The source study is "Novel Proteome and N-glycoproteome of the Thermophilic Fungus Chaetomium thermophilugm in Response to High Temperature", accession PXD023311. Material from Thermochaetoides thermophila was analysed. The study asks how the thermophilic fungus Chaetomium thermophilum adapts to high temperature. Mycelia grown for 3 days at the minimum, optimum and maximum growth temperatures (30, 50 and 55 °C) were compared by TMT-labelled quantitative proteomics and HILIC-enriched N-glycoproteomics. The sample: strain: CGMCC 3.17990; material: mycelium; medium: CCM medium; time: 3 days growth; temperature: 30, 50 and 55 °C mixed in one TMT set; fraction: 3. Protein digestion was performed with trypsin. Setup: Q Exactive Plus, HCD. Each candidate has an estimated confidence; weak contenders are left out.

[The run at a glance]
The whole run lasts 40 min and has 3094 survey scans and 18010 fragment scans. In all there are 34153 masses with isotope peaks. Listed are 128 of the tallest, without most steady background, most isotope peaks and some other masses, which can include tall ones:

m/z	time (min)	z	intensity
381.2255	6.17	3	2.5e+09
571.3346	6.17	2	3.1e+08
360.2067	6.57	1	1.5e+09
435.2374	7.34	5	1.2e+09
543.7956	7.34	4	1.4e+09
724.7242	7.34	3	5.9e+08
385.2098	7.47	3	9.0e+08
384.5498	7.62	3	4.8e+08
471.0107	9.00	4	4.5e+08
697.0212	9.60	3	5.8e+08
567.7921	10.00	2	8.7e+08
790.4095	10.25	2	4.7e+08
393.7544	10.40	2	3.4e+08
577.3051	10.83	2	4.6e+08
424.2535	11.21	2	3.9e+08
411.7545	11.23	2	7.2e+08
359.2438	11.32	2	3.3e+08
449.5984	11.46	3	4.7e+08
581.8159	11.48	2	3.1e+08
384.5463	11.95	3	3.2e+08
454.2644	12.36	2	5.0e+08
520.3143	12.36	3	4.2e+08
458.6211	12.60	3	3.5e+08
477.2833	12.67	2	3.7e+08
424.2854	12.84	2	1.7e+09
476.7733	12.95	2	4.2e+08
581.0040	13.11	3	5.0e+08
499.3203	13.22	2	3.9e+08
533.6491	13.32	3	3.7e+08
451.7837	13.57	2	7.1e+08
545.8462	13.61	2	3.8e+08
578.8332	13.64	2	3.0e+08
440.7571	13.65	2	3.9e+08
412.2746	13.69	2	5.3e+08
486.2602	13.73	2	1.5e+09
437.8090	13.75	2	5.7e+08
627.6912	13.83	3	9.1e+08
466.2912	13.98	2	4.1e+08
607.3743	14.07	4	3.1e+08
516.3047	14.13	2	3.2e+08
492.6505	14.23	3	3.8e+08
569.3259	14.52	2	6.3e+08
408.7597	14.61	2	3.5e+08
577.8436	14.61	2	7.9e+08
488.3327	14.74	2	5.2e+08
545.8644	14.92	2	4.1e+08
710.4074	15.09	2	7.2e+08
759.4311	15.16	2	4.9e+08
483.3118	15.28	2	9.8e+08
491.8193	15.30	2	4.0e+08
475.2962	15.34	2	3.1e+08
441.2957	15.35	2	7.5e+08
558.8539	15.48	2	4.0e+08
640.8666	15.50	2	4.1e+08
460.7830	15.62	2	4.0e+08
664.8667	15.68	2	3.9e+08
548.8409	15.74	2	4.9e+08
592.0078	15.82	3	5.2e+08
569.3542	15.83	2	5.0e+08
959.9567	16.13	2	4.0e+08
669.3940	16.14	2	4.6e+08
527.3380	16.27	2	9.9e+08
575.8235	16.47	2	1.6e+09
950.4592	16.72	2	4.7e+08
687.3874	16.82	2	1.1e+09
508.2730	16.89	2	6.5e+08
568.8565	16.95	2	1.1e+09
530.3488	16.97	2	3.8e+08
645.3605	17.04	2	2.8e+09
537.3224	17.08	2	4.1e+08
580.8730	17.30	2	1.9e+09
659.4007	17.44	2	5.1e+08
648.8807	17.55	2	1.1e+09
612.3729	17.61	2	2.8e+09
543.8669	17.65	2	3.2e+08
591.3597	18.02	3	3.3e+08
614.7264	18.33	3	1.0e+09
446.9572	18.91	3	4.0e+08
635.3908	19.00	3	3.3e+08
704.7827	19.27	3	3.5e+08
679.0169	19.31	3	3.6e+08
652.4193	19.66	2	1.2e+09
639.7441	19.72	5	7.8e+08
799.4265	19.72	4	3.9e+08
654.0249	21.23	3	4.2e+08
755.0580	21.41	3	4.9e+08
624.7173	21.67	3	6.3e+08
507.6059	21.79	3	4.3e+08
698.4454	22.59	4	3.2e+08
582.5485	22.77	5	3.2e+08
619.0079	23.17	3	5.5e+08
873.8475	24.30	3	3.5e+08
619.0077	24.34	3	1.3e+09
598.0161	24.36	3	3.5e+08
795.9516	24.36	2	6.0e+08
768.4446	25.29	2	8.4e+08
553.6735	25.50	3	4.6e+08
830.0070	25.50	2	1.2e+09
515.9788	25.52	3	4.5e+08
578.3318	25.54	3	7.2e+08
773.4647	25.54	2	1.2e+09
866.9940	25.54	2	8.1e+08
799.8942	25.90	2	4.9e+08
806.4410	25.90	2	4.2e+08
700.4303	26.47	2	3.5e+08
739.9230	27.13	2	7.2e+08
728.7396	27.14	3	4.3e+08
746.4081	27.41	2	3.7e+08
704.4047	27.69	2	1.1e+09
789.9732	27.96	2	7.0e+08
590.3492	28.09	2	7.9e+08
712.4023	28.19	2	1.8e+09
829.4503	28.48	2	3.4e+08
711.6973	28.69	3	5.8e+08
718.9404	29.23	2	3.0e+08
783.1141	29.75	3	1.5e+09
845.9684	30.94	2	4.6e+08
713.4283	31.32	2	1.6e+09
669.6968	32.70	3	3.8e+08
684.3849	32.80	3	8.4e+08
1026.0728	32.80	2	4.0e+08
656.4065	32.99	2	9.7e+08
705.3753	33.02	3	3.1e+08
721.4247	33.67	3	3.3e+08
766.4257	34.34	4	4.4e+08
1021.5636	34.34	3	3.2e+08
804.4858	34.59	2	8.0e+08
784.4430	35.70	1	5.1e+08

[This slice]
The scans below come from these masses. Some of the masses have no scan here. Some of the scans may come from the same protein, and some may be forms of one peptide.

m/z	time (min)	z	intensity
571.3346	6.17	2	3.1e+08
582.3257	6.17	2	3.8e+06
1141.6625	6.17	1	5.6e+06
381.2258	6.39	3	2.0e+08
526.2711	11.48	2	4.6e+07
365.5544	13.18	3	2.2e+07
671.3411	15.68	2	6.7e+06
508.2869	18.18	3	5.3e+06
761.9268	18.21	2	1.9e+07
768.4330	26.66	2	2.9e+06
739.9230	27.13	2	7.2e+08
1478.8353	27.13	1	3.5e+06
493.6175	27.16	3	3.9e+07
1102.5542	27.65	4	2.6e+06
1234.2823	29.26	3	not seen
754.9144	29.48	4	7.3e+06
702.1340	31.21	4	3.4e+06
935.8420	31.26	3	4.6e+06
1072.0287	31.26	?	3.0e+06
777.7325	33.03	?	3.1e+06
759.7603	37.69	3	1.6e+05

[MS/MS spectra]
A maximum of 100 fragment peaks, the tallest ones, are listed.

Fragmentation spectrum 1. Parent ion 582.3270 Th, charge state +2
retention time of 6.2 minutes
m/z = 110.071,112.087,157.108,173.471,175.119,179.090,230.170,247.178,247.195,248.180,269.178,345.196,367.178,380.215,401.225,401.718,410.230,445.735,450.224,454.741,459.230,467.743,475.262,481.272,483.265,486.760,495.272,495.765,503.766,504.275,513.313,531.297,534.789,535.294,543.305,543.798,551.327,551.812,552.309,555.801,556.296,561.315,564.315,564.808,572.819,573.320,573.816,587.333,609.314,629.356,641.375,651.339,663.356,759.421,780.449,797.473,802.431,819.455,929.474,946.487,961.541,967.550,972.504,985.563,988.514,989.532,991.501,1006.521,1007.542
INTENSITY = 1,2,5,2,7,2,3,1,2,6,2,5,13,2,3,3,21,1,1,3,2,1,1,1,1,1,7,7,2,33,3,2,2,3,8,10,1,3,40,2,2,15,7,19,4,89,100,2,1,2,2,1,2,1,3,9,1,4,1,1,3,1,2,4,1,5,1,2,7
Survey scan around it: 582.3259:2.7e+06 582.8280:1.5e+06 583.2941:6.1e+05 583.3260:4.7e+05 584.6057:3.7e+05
Ion assignments: none
Best candidate: no confident match

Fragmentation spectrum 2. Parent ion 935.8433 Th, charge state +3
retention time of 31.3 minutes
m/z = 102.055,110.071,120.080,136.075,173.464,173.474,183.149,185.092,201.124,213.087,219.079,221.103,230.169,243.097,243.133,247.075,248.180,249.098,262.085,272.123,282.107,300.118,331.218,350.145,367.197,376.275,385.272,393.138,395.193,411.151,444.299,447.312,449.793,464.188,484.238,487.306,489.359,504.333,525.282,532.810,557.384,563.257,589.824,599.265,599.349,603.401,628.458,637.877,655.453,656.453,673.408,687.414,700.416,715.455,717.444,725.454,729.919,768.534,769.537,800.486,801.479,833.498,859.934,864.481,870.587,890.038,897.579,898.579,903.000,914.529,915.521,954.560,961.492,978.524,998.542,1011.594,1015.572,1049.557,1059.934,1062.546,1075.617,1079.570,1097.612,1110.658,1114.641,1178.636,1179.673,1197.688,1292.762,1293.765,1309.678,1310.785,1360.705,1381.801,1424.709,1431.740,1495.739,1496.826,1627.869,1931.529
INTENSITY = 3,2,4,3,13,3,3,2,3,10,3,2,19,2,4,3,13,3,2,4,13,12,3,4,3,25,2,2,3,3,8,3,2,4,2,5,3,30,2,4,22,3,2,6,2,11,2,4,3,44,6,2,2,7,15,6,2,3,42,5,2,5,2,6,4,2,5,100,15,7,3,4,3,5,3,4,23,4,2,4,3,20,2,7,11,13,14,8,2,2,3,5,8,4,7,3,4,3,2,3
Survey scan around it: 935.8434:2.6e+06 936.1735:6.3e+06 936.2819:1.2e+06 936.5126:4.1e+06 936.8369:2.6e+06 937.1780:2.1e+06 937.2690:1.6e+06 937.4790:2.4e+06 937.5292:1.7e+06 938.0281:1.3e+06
Ion assignments:
- 102.055: immonium E
- 185.092: internal-PD-CO
- 201.124: internal-SL
- 213.087: internal-PD
- 219.079: internal-N[Deamidated]M-CO
- 230.169: intact tag
- 243.133: internal-IE
- 247.075: internal-N[Deamidated]M
- 262.085: internal-NM[Oxidation]
- 282.107: internal-PDS-H2O
- 300.118: internal-PDS
- 331.218: b1+
- 376.275: y1+
- 444.299: b2+
- 484.238: internal-PDSLA
- 487.306: y2-NH3+
- 504.333: y2+
- 557.384: b3+
- 589.824: y8++
- 599.265: internal-PDSLAN[Deamidated]
- 603.401: y3+
- 628.458: a4+
- 656.453: b4+
- 700.416: y4-NH3+
- 717.444: y4+
- 769.537: b5+
- 800.486: y5-CH4SO+
- 864.481: y5+
- 870.587: a6+
- 898.579: b6+
- 914.529: y6-CH4SO+
- 961.492: y6-NH3+
- 978.524: y6+
- 1015.572: y7-CH4SO+
- 1062.546: y7-NH3+
- 1079.570: y7+
- 1110.658: b8+
- 1114.641: y8-CH4SO+
- 1178.636: y8+
- 1179.673: b9-H2O+
- 1197.688: b9+
- 1292.762: b10-H2O+
- 1293.765: b10-H2O+ isotope
- 1309.678: y9+
- 1310.785: b10+
- 1360.705: y10-CH4SO+
- 1381.801: b11+
- 1424.709: y10+
- 1431.740: y11-CH4SO+
- 1495.739: y11+
- 1496.826: b12+
- 1627.869: b13+
Best candidate: [TMT6plex]-TILVIEPDSLAN[Deamidated]MVTNM[Oxidation]NVQK[TMT6plex] (99%)

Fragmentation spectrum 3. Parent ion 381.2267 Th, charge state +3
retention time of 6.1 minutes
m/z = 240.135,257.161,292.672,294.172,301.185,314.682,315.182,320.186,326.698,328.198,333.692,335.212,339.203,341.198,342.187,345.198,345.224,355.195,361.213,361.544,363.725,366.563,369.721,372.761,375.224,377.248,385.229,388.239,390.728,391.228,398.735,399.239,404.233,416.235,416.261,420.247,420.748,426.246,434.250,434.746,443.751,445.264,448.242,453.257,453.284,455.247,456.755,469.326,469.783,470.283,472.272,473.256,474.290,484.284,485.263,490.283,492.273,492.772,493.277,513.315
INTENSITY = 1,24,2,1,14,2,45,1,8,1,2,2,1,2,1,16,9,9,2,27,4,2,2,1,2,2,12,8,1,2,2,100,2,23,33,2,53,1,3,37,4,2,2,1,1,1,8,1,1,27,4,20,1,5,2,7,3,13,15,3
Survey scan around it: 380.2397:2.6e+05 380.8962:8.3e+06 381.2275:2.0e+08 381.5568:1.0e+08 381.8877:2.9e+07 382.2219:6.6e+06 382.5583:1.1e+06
Ion assignments:
- 240.135: internal-PAA
- 257.161: y5++
- 315.182: b4++
- 326.698: y6-NH3++
- 328.198: y3-NH3+
- 335.212: y6++
- 339.203: internal-PAAV
- 345.198: b1+
- 345.224: y3+
- 355.195: b5-NH3++
- 363.725: y7++
- 375.224: p-H2O+++
- 388.239: a2+
- 390.728: y8-NH3++
- 399.239: y8++
- 416.235: b2+
- 416.261: y4+
- 434.746: b7++
- 445.264: a3+
- 455.247: b3-H2O+
- 473.256: b3+
- 484.284: b8++
- 513.315: y5+
Best candidate: [TMT6plex]-DAGRPAAVR (99%)

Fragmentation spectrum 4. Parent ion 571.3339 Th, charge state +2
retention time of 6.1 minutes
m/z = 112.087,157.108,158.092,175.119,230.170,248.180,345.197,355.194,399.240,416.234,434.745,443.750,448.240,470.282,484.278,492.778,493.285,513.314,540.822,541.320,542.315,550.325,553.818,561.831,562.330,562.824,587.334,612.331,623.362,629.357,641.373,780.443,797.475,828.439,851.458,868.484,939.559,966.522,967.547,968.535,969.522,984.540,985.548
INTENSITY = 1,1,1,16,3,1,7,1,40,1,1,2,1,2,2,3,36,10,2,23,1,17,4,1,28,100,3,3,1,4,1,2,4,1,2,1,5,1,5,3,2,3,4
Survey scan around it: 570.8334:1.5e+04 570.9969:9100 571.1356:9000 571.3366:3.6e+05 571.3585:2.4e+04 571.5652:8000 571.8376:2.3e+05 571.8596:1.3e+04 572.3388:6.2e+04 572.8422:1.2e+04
The same neutral mass as scan 3, in a different charge state and at about the same time. Recurring here: scan 3's b1+, b2+, b7++, b8++, y5+ and y8++.
Ion assignments:
- 112.087: immonium R-NH3
- 157.108: y1-H2O+
- 158.092: y1-NH3+
- 175.119: y1+
- 230.170: intact tag
- 345.197: b1+
- 355.194: b5-NH3++
- 399.240: y8++
- 416.234: b2+
- 434.745: b7++
- 484.278: b8++
- 513.314: y5+
- 562.330: p-H2O++
- 562.824: p-NH3++
- 612.331: b4-NH3+
- 629.357: b4+
- 780.443: y8-NH3+
- 797.475: y8+
- 851.458: b7-NH3+
- 868.484: b7+
- 939.559: a8+
- 967.547: b8+
Best candidate: [TMT6plex]-DAGRPAAVR (99%)

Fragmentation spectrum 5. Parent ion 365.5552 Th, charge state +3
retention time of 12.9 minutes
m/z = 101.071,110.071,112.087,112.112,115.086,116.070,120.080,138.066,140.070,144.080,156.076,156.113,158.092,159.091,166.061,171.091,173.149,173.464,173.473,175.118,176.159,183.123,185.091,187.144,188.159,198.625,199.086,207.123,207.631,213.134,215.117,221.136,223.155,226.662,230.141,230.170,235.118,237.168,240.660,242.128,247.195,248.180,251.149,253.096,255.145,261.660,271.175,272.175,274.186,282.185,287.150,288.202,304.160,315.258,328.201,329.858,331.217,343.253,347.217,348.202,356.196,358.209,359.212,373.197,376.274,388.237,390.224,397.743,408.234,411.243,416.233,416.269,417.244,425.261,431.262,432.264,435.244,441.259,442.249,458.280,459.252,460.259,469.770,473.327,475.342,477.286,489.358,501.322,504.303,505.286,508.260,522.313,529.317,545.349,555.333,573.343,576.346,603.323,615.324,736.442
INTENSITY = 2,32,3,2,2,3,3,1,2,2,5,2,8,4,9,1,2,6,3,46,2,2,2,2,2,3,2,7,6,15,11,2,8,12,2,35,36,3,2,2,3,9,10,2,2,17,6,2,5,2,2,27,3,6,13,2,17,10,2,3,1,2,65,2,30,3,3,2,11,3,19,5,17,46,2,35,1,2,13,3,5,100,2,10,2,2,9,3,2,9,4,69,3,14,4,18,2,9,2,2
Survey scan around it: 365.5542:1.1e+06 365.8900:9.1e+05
Ion assignments:
- 110.071: immonium H
- 112.087: immonium R-NH3
- 158.092: y1-NH3+
- 175.118: y1+
- 207.123: internal-PH-CO
- 213.134: y3++
- 223.155: internal-HL-CO
- 230.170: intact tag
- 235.118: internal-PH
- 251.149: internal-HL
- 261.660: y4++
- 271.175: y2-NH3+
- 288.202: y2+
- 331.217: a1+
- 348.202: internal-IPH
- 359.212: b1+
- 408.234: y3-NH3+
- 425.261: y3+
- 432.264: a2+
- 442.249: b2-H2O+
- 460.259: b2+
- 504.303: y4-H2O+
- 505.286: y4-NH3+
- 522.313: y4+
- 545.349: a3+
- 555.333: b3-H2O+
- 573.343: b3+
- 736.442: y6+
Best candidate: [TMT6plex]-ETIPHLR (95%)

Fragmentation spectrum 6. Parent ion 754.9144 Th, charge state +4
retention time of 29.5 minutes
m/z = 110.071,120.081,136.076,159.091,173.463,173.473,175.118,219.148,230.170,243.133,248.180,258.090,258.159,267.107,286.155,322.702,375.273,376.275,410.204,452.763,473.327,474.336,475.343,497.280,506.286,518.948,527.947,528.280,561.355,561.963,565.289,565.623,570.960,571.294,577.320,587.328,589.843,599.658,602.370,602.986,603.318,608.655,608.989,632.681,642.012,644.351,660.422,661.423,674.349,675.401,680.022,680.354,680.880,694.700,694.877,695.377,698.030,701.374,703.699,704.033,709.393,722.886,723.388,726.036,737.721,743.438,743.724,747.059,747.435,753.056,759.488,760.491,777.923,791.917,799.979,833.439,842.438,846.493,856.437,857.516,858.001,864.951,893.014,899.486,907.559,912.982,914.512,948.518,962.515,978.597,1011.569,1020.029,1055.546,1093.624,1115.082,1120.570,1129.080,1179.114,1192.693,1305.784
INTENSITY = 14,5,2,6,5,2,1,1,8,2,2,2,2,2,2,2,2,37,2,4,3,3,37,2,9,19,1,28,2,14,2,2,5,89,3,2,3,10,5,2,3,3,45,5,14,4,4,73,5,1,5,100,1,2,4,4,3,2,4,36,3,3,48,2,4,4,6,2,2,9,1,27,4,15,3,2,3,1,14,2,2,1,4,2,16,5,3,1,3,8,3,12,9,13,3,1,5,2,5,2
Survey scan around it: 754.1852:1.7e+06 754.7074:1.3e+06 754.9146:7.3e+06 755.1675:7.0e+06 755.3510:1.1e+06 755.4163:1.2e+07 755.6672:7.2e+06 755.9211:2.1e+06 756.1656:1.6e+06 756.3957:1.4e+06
Ion assignments:
- 110.071: immonium H
- 120.081: immonium F
- 159.091: immonium W
- 230.170: intact tag
- 243.133: internal-EL
- 258.159: internal-VW-CO
- 267.107: internal-HE
- 286.155: internal-VW
- 322.702: y3-NH3++
- 376.275: y1+
- 452.763: b7++
- 475.343: y2+
- 528.280: b14+++
- 571.294: b15+++
- 577.320: y13+++
- 587.328: b10++
- 608.989: b16+++
- 642.012: b17+++
- 644.351: b11++
- 661.423: y3+
- 680.354: b18+++
- 694.877: b12++
- 695.377: b12++ isotope
- 704.033: b19+++
- 709.393: y10-NH3++
- 723.388: b13++
- 753.056: b20+++
- 760.491: y4+
- 777.923: y11-NH3++
- 791.917: b14++
- 856.437: b15++
- 907.559: y5+
- 912.982: b16++
- 962.515: b17++
- 978.597: y6+
- 1020.029: b18++
- 1055.546: b19++
- 1093.624: y7+
- 1120.570: b20-NH3++
- 1129.080: b20++
- 1192.693: y8+
- 1305.784: y9+
Best candidate: [TMT6plex]-GTGFGVRPTANTGHELVDAFVWVK[TMT6plex] (99%)

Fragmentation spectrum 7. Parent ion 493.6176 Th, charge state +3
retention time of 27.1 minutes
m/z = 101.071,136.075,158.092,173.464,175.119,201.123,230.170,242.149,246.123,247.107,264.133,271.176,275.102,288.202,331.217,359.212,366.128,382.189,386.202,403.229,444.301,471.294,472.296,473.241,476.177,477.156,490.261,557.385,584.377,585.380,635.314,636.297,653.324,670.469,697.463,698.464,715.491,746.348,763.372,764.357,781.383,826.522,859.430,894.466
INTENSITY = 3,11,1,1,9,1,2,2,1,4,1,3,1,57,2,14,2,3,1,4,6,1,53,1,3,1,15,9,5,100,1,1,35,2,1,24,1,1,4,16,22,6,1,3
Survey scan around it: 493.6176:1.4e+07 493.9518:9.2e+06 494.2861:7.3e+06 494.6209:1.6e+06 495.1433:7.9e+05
Ion assignments:
- 101.071: immonium Q
- 136.075: immonium Y
- 158.092: y1-NH3+
- 175.119: y1+
- 230.170: intact tag
- 242.149: internal-IQ
- 271.176: y2-NH3+
- 288.202: y2+
- 331.217: a1+
- 359.212: b1+
- 366.128: internal-YSD
- 382.189: y6-H2O++
- 386.202: y3-NH3+
- 403.229: y3+
- 444.301: a2+
- 472.296: b2+
- 490.261: y4+
- 557.385: a3+
- 585.380: b3+
- 635.314: y5-H2O+
- 636.297: y5-NH3+
- 653.324: y5+
- 670.469: a4+
- 698.464: b4+
- 763.372: y6-H2O+
- 764.357: y6-NH3+
- 781.383: y6+
- 826.522: b5+
- 894.466: y7+
Best candidate: [TMT6plex]-ELLIQYSDIR (99%)

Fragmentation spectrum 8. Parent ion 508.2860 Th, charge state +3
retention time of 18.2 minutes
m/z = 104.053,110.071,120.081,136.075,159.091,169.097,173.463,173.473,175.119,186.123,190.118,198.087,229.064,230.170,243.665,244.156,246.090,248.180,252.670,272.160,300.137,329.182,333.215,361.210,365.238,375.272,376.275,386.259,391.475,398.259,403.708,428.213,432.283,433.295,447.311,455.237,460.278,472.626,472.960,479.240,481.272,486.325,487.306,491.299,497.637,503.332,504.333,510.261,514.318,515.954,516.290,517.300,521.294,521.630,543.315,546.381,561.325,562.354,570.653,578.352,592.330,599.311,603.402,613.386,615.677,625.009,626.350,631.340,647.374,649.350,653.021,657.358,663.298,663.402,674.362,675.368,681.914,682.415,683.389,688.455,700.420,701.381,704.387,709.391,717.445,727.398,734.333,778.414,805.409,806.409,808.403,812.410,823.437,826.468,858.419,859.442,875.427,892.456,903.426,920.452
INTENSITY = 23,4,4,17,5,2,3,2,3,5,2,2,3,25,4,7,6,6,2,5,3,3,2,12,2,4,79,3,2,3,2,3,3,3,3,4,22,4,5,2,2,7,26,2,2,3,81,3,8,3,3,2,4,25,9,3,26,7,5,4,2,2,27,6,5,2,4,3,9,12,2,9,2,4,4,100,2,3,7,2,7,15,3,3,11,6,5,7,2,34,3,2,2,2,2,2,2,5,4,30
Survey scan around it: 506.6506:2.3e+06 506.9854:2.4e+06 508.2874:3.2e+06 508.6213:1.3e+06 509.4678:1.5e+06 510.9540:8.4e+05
Against scan 2, the neutral mass is about 1282.67 Da lighter. The peaks in common include scan 2's y1+, y2+, y3+ and y4+.
Ion assignments:
- 104.053: immonium M
- 230.170: intact tag
- 244.156: y2-NH3++
- 246.090: internal-NM
- 252.670: y2++
- 333.215: a1+
- 361.210: b1+
- 376.275: y1+
- 432.283: a2+
- 460.278: b2+
- 486.325: y2-H2O+
- 487.306: y2-NH3+
- 504.333: y2+
- 543.315: b3-H2O+
- 561.325: b3+
- 603.402: y3+
- 647.374: a4+
- 657.358: b4-H2O+
- 675.368: b4+
- 700.420: y4-NH3+
- 717.445: y4+
- 778.414: a5+
- 806.409: b5+
- 892.456: a6+
- 903.426: b6-NH3+
- 920.452: b6+
Best candidate: [TMT6plex]-MVTNMNVQK[TMT6plex] (99%)

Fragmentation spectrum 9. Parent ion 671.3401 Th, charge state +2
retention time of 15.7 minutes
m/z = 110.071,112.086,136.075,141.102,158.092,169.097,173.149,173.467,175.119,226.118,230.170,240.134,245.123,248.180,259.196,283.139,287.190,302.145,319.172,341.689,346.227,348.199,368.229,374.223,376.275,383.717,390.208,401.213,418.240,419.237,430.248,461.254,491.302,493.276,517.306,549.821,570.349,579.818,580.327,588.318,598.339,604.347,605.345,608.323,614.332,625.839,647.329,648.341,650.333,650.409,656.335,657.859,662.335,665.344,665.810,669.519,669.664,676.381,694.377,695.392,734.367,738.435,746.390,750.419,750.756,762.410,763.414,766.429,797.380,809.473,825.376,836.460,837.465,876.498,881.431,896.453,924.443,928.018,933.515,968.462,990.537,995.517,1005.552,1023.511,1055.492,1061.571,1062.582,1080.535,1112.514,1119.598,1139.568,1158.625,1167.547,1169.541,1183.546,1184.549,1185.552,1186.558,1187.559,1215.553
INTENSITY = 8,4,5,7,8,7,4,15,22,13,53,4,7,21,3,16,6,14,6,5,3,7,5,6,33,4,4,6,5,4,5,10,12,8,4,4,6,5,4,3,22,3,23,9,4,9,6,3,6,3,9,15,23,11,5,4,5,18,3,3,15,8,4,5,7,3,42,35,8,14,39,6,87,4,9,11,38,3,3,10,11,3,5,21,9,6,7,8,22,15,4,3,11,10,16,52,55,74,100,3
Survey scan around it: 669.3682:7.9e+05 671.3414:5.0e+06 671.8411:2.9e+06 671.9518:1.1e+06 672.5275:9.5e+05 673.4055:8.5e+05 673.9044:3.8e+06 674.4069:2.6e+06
Ion assignments:
- 112.086: immonium R-NH3
- 158.092: y1-NH3+
- 175.119: y1+
- 230.170: intact tag
- 245.123: y2-NH3+
- 259.196: a1+
- 287.190: b1+
- 302.145: y3-NH3+
- 319.172: y3+
- 346.227: a2+
- 374.223: b2+
- 401.213: y4-NH3+
- 418.240: y4+
- 461.254: b3+
- 517.306: y5+
- 580.327: a4+
- 608.323: b4+
- 647.329: b5-H2O+
- 662.335: p-H2O++
- 665.344: b5+
- 734.367: y7+
- 797.380: a6+
- 825.376: b6+
- 881.431: y8+
- 896.453: a7+
- 924.443: b7+
- 968.462: y9+
- 995.517: a8+
- 1023.511: b8+
- 1055.492: y10+
- 1080.535: b9+
Best candidate: [TMT6plex]-GSSFGC[Carbamidomethyl]VVGSR (99%)

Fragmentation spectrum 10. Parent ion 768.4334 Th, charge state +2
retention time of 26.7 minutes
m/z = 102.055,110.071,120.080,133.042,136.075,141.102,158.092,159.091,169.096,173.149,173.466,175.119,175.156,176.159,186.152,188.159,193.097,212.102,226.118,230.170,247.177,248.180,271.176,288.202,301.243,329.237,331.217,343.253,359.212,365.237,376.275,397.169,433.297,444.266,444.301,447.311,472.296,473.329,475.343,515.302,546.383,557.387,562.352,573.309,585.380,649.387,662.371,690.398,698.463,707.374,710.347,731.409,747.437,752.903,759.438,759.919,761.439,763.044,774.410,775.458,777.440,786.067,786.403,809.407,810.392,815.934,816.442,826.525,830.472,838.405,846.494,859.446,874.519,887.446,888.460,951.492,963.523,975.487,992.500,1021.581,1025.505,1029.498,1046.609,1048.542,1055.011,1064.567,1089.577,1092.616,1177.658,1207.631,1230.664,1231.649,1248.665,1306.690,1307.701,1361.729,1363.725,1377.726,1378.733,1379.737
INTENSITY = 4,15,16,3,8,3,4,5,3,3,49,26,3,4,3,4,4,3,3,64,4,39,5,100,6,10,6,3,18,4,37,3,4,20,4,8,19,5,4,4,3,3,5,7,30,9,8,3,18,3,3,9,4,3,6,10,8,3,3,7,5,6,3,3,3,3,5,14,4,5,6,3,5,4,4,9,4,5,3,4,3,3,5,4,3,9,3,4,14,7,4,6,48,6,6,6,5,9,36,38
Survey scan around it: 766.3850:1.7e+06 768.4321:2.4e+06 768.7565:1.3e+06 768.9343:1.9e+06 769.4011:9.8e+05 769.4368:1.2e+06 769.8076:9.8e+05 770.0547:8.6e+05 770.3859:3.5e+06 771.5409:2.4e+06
Compared with scan 7, this peptide measures about 57.02 Da heavier. Shared peaks include scan 7's b1+, b2+, b3+, b4+, b5+, y1+ and y2+. Moved by the same mass: that scan's y5+ to 710.347, y6+ to 838.405, y7+ to 951.492.
Ion assignments:
- 102.055: immonium E
- 136.075: immonium Y
- 158.092: y1-NH3+
- 175.119: y1+
- 230.170: intact tag
- 271.176: y2-NH3+
- 288.202: y2+
- 331.217: a1+
- 359.212: b1+
- 444.301: a2+
- 472.296: b2+
- 557.387: a3+
- 585.380: b3+
- 698.463: b4+
- 710.347: y5+
- 759.919: p-NH3++
- 826.525: b5+
- 838.405: y6+
- 951.492: y7+
- 1064.567: y8+
- 1177.658: y9+
- 1230.664: b8-H2O+
- 1231.649: b8-NH3+
- 1248.665: b8+
Best candidate: [TMT6plex]-ELLIQYSD[Carbamidomethyl]IR (60%)

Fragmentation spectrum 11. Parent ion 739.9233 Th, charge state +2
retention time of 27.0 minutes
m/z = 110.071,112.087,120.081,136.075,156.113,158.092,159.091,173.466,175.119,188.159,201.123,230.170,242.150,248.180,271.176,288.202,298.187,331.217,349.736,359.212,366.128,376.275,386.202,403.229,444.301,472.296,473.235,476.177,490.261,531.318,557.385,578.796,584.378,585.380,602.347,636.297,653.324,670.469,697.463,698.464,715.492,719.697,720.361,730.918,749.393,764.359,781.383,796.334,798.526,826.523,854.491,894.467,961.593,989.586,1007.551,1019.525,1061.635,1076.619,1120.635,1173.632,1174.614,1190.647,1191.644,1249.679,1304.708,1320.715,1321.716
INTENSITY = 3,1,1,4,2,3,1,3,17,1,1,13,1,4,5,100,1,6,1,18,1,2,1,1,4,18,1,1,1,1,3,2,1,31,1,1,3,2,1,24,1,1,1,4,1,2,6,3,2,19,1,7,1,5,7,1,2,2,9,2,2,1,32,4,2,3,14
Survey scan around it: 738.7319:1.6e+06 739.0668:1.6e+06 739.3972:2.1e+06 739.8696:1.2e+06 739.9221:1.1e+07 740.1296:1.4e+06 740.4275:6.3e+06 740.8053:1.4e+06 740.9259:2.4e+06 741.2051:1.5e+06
Same neutral mass as scan 7, at another charge and at about the same time. Shared peaks include scan 7's b5+, y1+, y2+, y3+, y4+, y5+, y6+ and y7+.
Ion assignments:
- 112.087: immonium R-NH3
- 136.075: immonium Y
- 158.092: y1-NH3+
- 175.119: y1+
- 230.170: intact tag
- 242.150: internal-IQ
- 271.176: y2-NH3+
- 288.202: y2+
- 331.217: a1+
- 359.212: b1+
- 366.128: internal-YSD
- 386.202: y3-NH3+
- 403.229: y3+
- 444.301: a2+
- 472.296: b2+
- 473.235: y4-NH3+
- 490.261: y4+
- 557.385: a3+
- 585.380: b3+
- 636.297: y5-NH3+
- 653.324: y5+
- 670.469: a4+
- 698.464: b4+
- 730.918: p-H2O++
- 764.359: y6-NH3+
- 781.383: y6+
- 798.526: a5+
- 826.523: b5+
- 894.467: y7+
- 961.593: a6+
- 989.586: b6+
- 1007.551: y8+
- 1076.619: b7+
- 1120.635: y9+
- 1173.632: b8-H2O+
- 1174.614: b8-NH3+
- 1191.644: b8+
Best candidate: [TMT6plex]-ELLIQYSDIR (99%)

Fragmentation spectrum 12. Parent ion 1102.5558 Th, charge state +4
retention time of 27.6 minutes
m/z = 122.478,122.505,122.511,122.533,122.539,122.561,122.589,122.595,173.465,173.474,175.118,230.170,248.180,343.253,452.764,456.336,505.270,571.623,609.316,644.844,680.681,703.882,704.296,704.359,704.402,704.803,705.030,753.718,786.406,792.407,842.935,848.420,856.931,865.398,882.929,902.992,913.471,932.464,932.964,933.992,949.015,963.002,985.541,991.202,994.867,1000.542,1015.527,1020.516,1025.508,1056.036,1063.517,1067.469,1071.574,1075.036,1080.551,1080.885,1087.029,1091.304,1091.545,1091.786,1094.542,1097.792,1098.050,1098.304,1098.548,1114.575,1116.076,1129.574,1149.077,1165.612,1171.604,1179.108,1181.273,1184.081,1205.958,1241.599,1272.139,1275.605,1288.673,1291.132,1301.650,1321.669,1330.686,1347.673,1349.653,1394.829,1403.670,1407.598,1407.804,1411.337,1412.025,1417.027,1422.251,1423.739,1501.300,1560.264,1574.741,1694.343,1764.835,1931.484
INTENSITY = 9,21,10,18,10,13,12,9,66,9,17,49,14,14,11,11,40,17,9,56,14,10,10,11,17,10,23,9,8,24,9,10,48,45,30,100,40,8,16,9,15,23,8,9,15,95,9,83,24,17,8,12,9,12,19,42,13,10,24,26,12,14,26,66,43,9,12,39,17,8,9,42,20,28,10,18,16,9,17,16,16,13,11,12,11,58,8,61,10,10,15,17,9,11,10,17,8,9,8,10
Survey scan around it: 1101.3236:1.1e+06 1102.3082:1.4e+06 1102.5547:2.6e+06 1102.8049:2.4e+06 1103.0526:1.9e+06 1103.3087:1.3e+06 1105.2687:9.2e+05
Ion assignments:
- 175.118: y1+
- 230.170: intact tag
- 452.764: b7++
- 505.270: y5+
- 571.623: b15+++
- 609.316: b16+++
- 644.844: b11++
- 680.681: b18+++
- 704.296: y15++
- 704.359: b19+++
- 704.803: y15++ isotope
- 786.406: b21+++
- 792.407: b14++
- 848.420: b22+++
- 856.931: b15++
- 865.398: y9+
- 882.929: y16++
- 913.471: b16++
- 932.464: y17++
- 932.964: y17++ isotope
- 963.002: b17++
- 1000.542: b24+++
- 1020.516: b18++
- 1025.508: y18++
- 1056.036: b19++
- 1067.469: y11+
- 1075.036: y19++
- 1097.792: p-H2O++++
- 1098.050: p-NH3++++
- 1098.304: p-NH3++++ isotope
- 1098.548: p-NH3++++ 2nd isotope
- 1129.574: b20++
- 1179.108: b21++
- 1181.273: b30+++
- 1184.081: y21++
- 1241.599: y22++
- 1272.139: b22++
- 1288.673: b11+
- 1291.132: y23++
- 1321.669: b23++
- 1347.673: y24++
- 1403.670: y25-NH3++
- 1407.598: y15+
- 1764.835: y16+
Best candidate: [TMT6plex]-GTGFGVRPTAN[Deamidated]TGHELVDAFVWVK[TMT6plex]PGGESDGTSDTSAAR at M+1 (90%)

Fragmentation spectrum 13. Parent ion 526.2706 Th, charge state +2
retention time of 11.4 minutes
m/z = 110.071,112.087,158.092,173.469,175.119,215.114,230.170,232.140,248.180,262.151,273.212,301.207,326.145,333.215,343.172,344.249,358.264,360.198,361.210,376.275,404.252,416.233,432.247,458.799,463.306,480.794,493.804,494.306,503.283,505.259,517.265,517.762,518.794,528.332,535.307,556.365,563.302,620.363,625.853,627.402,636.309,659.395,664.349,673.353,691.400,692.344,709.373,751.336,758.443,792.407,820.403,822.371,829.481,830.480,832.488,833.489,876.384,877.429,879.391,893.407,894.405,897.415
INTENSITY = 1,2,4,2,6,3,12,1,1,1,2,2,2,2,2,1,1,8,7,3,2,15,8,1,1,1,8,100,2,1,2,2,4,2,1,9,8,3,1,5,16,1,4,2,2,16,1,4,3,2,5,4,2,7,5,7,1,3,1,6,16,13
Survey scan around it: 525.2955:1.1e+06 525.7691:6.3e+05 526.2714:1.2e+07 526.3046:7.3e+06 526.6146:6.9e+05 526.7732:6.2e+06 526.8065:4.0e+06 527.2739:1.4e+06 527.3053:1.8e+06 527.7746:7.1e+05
Ion assignments:
- 112.087: immonium R-NH3
- 158.092: y1-NH3+
- 175.119: y1+
- 215.114: y2-NH3+
- 230.170: intact tag
- 232.140: y2+
- 273.212: a1+
- 301.207: b1+
- 343.172: y3-NH3+
- 360.198: y3+
- 416.233: b2+
- 517.265: p-H2O++
- 517.762: p-NH3++
- 535.307: a3+
- 563.302: b3+
- 636.309: y5+
- 664.349: a4+
- 692.344: b4+
- 751.336: y6+
- 792.407: a5+
- 820.403: b5+
- 877.429: b6+
Best candidate: [TMT6plex]-ADFEQGR (99%)

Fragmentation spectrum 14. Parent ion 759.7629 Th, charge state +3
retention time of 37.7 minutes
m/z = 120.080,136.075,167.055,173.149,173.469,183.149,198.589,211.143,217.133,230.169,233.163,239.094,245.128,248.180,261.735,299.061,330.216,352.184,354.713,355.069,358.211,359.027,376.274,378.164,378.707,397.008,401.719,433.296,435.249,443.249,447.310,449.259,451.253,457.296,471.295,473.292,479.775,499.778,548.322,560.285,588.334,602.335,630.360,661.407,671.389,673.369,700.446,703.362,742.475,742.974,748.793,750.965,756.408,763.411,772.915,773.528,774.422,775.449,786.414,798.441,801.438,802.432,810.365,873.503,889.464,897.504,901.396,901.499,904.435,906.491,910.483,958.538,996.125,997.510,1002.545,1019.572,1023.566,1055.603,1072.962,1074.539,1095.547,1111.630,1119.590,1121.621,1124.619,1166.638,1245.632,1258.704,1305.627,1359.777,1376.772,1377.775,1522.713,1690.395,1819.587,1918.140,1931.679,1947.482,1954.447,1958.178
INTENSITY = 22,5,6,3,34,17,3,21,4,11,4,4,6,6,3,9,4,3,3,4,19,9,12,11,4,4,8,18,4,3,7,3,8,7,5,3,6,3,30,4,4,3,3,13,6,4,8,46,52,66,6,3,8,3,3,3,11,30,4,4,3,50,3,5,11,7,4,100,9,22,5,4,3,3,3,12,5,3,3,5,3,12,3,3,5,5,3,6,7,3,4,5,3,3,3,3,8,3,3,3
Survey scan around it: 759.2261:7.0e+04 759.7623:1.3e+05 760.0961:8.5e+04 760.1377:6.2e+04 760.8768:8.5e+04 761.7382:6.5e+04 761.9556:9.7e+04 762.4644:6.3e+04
Ion assignments:
- 120.080: immonium F
- 183.149: internal-PL-CO
- 211.143: internal-PL
- 230.169: intact tag
- 358.211: internal-PLF
- 376.274: y1+
- 457.296: b3+
- 471.295: internal-PLFL
- 548.322: y2+
- 588.334: b4+
- 602.335: internal-PLFLM
- 661.407: y3+
- 703.362: b5+
- 775.449: y4+
- 802.432: b6+
- 873.503: a7+
- 889.464: y5-NH3+
- 901.499: b7+
- 906.491: y5+
- 1002.545: y6-NH3+
- 1019.572: y6+
- 1111.630: b9+
- 1166.638: y7+
- 1258.704: b10+
- 1376.772: y9+
- 1377.775: y9+ isotope
Best candidate: [TMT6plex]-AGVMDVVPLFLMNLD[Carbamidomethyl]K[TMT6plex] (90%)

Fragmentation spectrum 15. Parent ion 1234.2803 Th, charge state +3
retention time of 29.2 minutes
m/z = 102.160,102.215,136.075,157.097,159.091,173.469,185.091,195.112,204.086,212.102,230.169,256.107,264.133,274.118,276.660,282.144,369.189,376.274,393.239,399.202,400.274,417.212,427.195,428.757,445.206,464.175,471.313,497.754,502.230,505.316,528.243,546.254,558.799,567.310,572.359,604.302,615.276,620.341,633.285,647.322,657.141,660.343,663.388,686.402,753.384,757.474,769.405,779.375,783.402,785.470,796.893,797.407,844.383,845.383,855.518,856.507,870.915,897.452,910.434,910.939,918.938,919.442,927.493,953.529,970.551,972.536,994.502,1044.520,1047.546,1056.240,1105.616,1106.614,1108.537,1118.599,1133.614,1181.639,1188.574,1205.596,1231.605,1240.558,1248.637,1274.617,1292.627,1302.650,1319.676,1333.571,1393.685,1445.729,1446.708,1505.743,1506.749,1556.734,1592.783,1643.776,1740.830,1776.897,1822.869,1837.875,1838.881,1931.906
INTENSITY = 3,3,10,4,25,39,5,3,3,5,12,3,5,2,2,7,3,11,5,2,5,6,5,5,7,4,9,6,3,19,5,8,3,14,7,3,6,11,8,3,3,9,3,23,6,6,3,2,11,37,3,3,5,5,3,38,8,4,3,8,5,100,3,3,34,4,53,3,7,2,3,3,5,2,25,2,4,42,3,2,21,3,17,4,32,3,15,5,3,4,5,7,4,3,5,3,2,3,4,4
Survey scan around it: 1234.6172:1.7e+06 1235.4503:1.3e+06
Ion assignments:
- 136.075: immonium Y
- 157.097: internal-SP-CO
- 159.091: immonium W
- 185.091: internal-SP
- 195.112: internal-PP
- 212.102: internal-PN
- 230.169: intact tag
- 256.107: internal-WS-H2O
- 264.133: internal-SPP-H2O
- 274.118: internal-WS
- 282.144: internal-SPP
- 376.274: y1+
- 400.274: b2+
- 445.206: internal-PPSY
- 464.175: internal-ANYN[Deamidated]
- 471.313: b3+
- 497.754: y6++
- 505.316: y2+
- 546.254: internal-PPSYT
- 572.359: b4+
- 620.341: y3+
- 633.285: internal-PPSYTS
- 686.402: b5+
- 757.474: a6+
- 783.402: y4+
- 785.470: b6+
- 856.507: b7+
- 870.915: y13++
- 897.452: y5+
- 910.434: y14-H2O++
- 919.442: y14++
- 953.529: b8-NH3+
- 970.551: b8+
- 994.502: y6+
- 1105.616: a9+
- 1106.614: a9+ isotope
- 1108.537: y7+
- 1133.614: b9+
- 1188.574: y8-NH3+
- 1205.596: y8+
- 1231.605: b10-NH3+
- 1248.637: b10+
- 1274.617: y9-H2O+
- 1292.627: y9+
- 1302.650: b11-NH3+
- 1319.676: b11+
- 1393.685: y10+
- 1505.743: b12+
- 1506.749: b12+ isotope
- 1556.734: y11+
- 1592.783: b13+
- 1643.776: y12+
- 1740.830: y13+
- 1776.897: b15+
- 1837.875: y14+
- 1838.881: y14+ isotope
Best candidate: [TMT6plex]-GLATNVANYN[Deamidated]AWSIASPPSYTSPNPNYDEK[TMT6plex] (99%)

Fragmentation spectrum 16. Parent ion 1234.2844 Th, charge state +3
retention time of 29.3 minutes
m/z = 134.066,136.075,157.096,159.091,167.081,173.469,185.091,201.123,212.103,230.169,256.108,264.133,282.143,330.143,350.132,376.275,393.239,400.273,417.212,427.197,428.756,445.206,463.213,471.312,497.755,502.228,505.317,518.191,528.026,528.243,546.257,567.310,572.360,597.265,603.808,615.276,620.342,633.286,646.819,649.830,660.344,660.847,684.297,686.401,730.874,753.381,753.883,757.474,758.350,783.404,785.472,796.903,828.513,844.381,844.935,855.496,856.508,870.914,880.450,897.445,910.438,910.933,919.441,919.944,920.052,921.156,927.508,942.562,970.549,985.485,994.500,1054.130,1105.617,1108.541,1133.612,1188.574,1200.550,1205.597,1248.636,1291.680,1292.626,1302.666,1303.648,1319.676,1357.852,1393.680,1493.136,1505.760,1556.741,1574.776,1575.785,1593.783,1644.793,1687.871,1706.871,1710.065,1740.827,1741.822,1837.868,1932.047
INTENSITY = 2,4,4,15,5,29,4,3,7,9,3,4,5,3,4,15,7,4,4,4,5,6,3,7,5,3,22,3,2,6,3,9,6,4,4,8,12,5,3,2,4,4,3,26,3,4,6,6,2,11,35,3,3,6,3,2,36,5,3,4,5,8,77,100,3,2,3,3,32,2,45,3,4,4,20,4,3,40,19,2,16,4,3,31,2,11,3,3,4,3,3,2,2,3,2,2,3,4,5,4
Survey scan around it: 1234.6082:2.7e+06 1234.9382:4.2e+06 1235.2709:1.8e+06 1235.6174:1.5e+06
Same precursor as scan 15 and at about the same time. The peaks in common include that scan's y8+, y9+, y10+, y11+, y13+, y13++, y14+ and y14++.
Ion assignments:
- 136.075: immonium Y
- 157.096: internal-SP-CO
- 159.091: immonium W
- 167.081: internal-SP-H2O
- 185.091: internal-SP
- 201.123: internal-SI
- 212.103: internal-PN
- 230.169: intact tag
- 264.133: internal-SPP-H2O
- 282.143: internal-SPP
- 350.132: internal-YN[Deamidated]A
- 376.275: y1+
- 400.273: b2+
- 445.206: internal-PPSY
- 471.312: b3+
- 497.755: y6++
- 505.317: y2+
- 546.257: y7-NH3++
- 572.360: b4+
- 620.342: y3+
- 633.286: internal-PPSYTS
- 646.819: y9++
- 686.401: b5+
- 757.474: a6+
- 783.404: y4+
- 785.472: b6+
- 828.513: a7+
- 856.508: b7+
- 870.914: y13++
- 897.445: y5+
- 910.438: y14-H2O++
- 910.933: y14-NH3++
- 919.441: y14++
- 919.944: y14++ isotope
- 970.549: b8+
- 994.500: y6+
- 1105.617: a9+
- 1108.541: y7+
- 1133.612: b9+
- 1188.574: y8-NH3+
- 1205.597: y8+
- 1248.636: b10+
- 1291.680: a11+
- 1292.626: y9+
- 1319.676: b11+
- 1393.680: y10+
- 1505.760: b12+
- 1556.741: y11+
- 1574.776: b13-H2O+
- 1575.785: b13-H2O+ isotope
- 1687.871: b14-H2O+
- 1740.827: y13+
- 1741.822: y13+ isotope
- 1837.868: y14+
Best candidate: [TMT6plex]-GLATNVANYN[Deamidated]AWSIASPPSYTSPNPNYDEK[TMT6plex] (90%)

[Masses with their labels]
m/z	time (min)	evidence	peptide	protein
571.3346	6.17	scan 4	[TMT6plex]-DAGRPAAVR	Glucanase (G0SD43)
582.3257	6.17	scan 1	no label	-
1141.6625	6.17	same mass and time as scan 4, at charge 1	[TMT6plex]-DAGRPAAVR	Glucanase (G0SD43)
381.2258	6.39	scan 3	[TMT6plex]-DAGRPAAVR	Glucanase (G0SD43)
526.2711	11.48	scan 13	[TMT6plex]-ADFEQGR	Uncharacterized protein (G0S149)
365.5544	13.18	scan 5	[TMT6plex]-ETIPHLR	Uncharacterized protein (G0S149)
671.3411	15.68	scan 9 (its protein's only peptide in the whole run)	[TMT6plex]-GSSFGC[Carbamidomethyl]VVGSR	Nitrilase-like protein (G0S207) (rests on one peptide)
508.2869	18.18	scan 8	[TMT6plex]-MVTNMNVQK[TMT6plex]	Glucanase (G0SD43)
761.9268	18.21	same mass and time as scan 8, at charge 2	[TMT6plex]-MVTNMNVQK[TMT6plex]	Glucanase (G0SD43)
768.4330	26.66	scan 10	[TMT6plex]-ELLIQYSD[Carbamidomethyl]IR (uncertain)	Glucanase (G0SD43), if the peptide is right
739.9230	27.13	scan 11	[TMT6plex]-ELLIQYSDIR	Glucanase (G0SD43)
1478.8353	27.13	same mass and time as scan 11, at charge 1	[TMT6plex]-ELLIQYSDIR	Glucanase (G0SD43)
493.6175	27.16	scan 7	[TMT6plex]-ELLIQYSDIR	Glucanase (G0SD43)
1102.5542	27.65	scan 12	[TMT6plex]-GTGFGVRPTAN[Deamidated]TGHELVDAFVWVK[TMT6plex]PGGESDGTSDTSAAR at M+1	Glucanase (G0SD43)
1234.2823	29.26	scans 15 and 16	[TMT6plex]-GLATNVANYN[Deamidated]AWSIASPPSYTSPNPNYDEK[TMT6plex]	Glucanase (G0SD43)
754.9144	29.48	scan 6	[TMT6plex]-GTGFGVRPTANTGHELVDAFVWVK[TMT6plex]	Glucanase (G0SD43)
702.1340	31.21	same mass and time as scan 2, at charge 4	[TMT6plex]-TILVIEPDSLAN[Deamidated]MVTNM[Oxidation]NVQK[TMT6plex]	Glucanase (G0SD43)
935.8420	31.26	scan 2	[TMT6plex]-TILVIEPDSLAN[Deamidated]MVTNM[Oxidation]NVQK[TMT6plex]	Glucanase (G0SD43)
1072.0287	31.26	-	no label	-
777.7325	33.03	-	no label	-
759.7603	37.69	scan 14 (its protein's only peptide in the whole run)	[TMT6plex]-AGVMDVVPLFLMNLD[Carbamidomethyl]K[TMT6plex]	Hemerythrin-like domain-containing protein (G0SC01) (rests on one peptide)

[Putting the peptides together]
- Scans 2, 3, 4, 6, 7, 8, 11, 12, 15 and 16: 7 peptides of Glucanase (CTHT_0050750, G0SD43, Chaetomium thermophilum). These scans cover residues 235-265, 320-358 and 402-440 of its 476 residues. Scan 10 may belong here too.
- Scans 5 and 13: 2 peptides of Uncharacterized protein (CTHT_0012340, G0S149, Chaetomium thermophilum). These scans cover residues 65-71 and 151-157 of its 196 residues.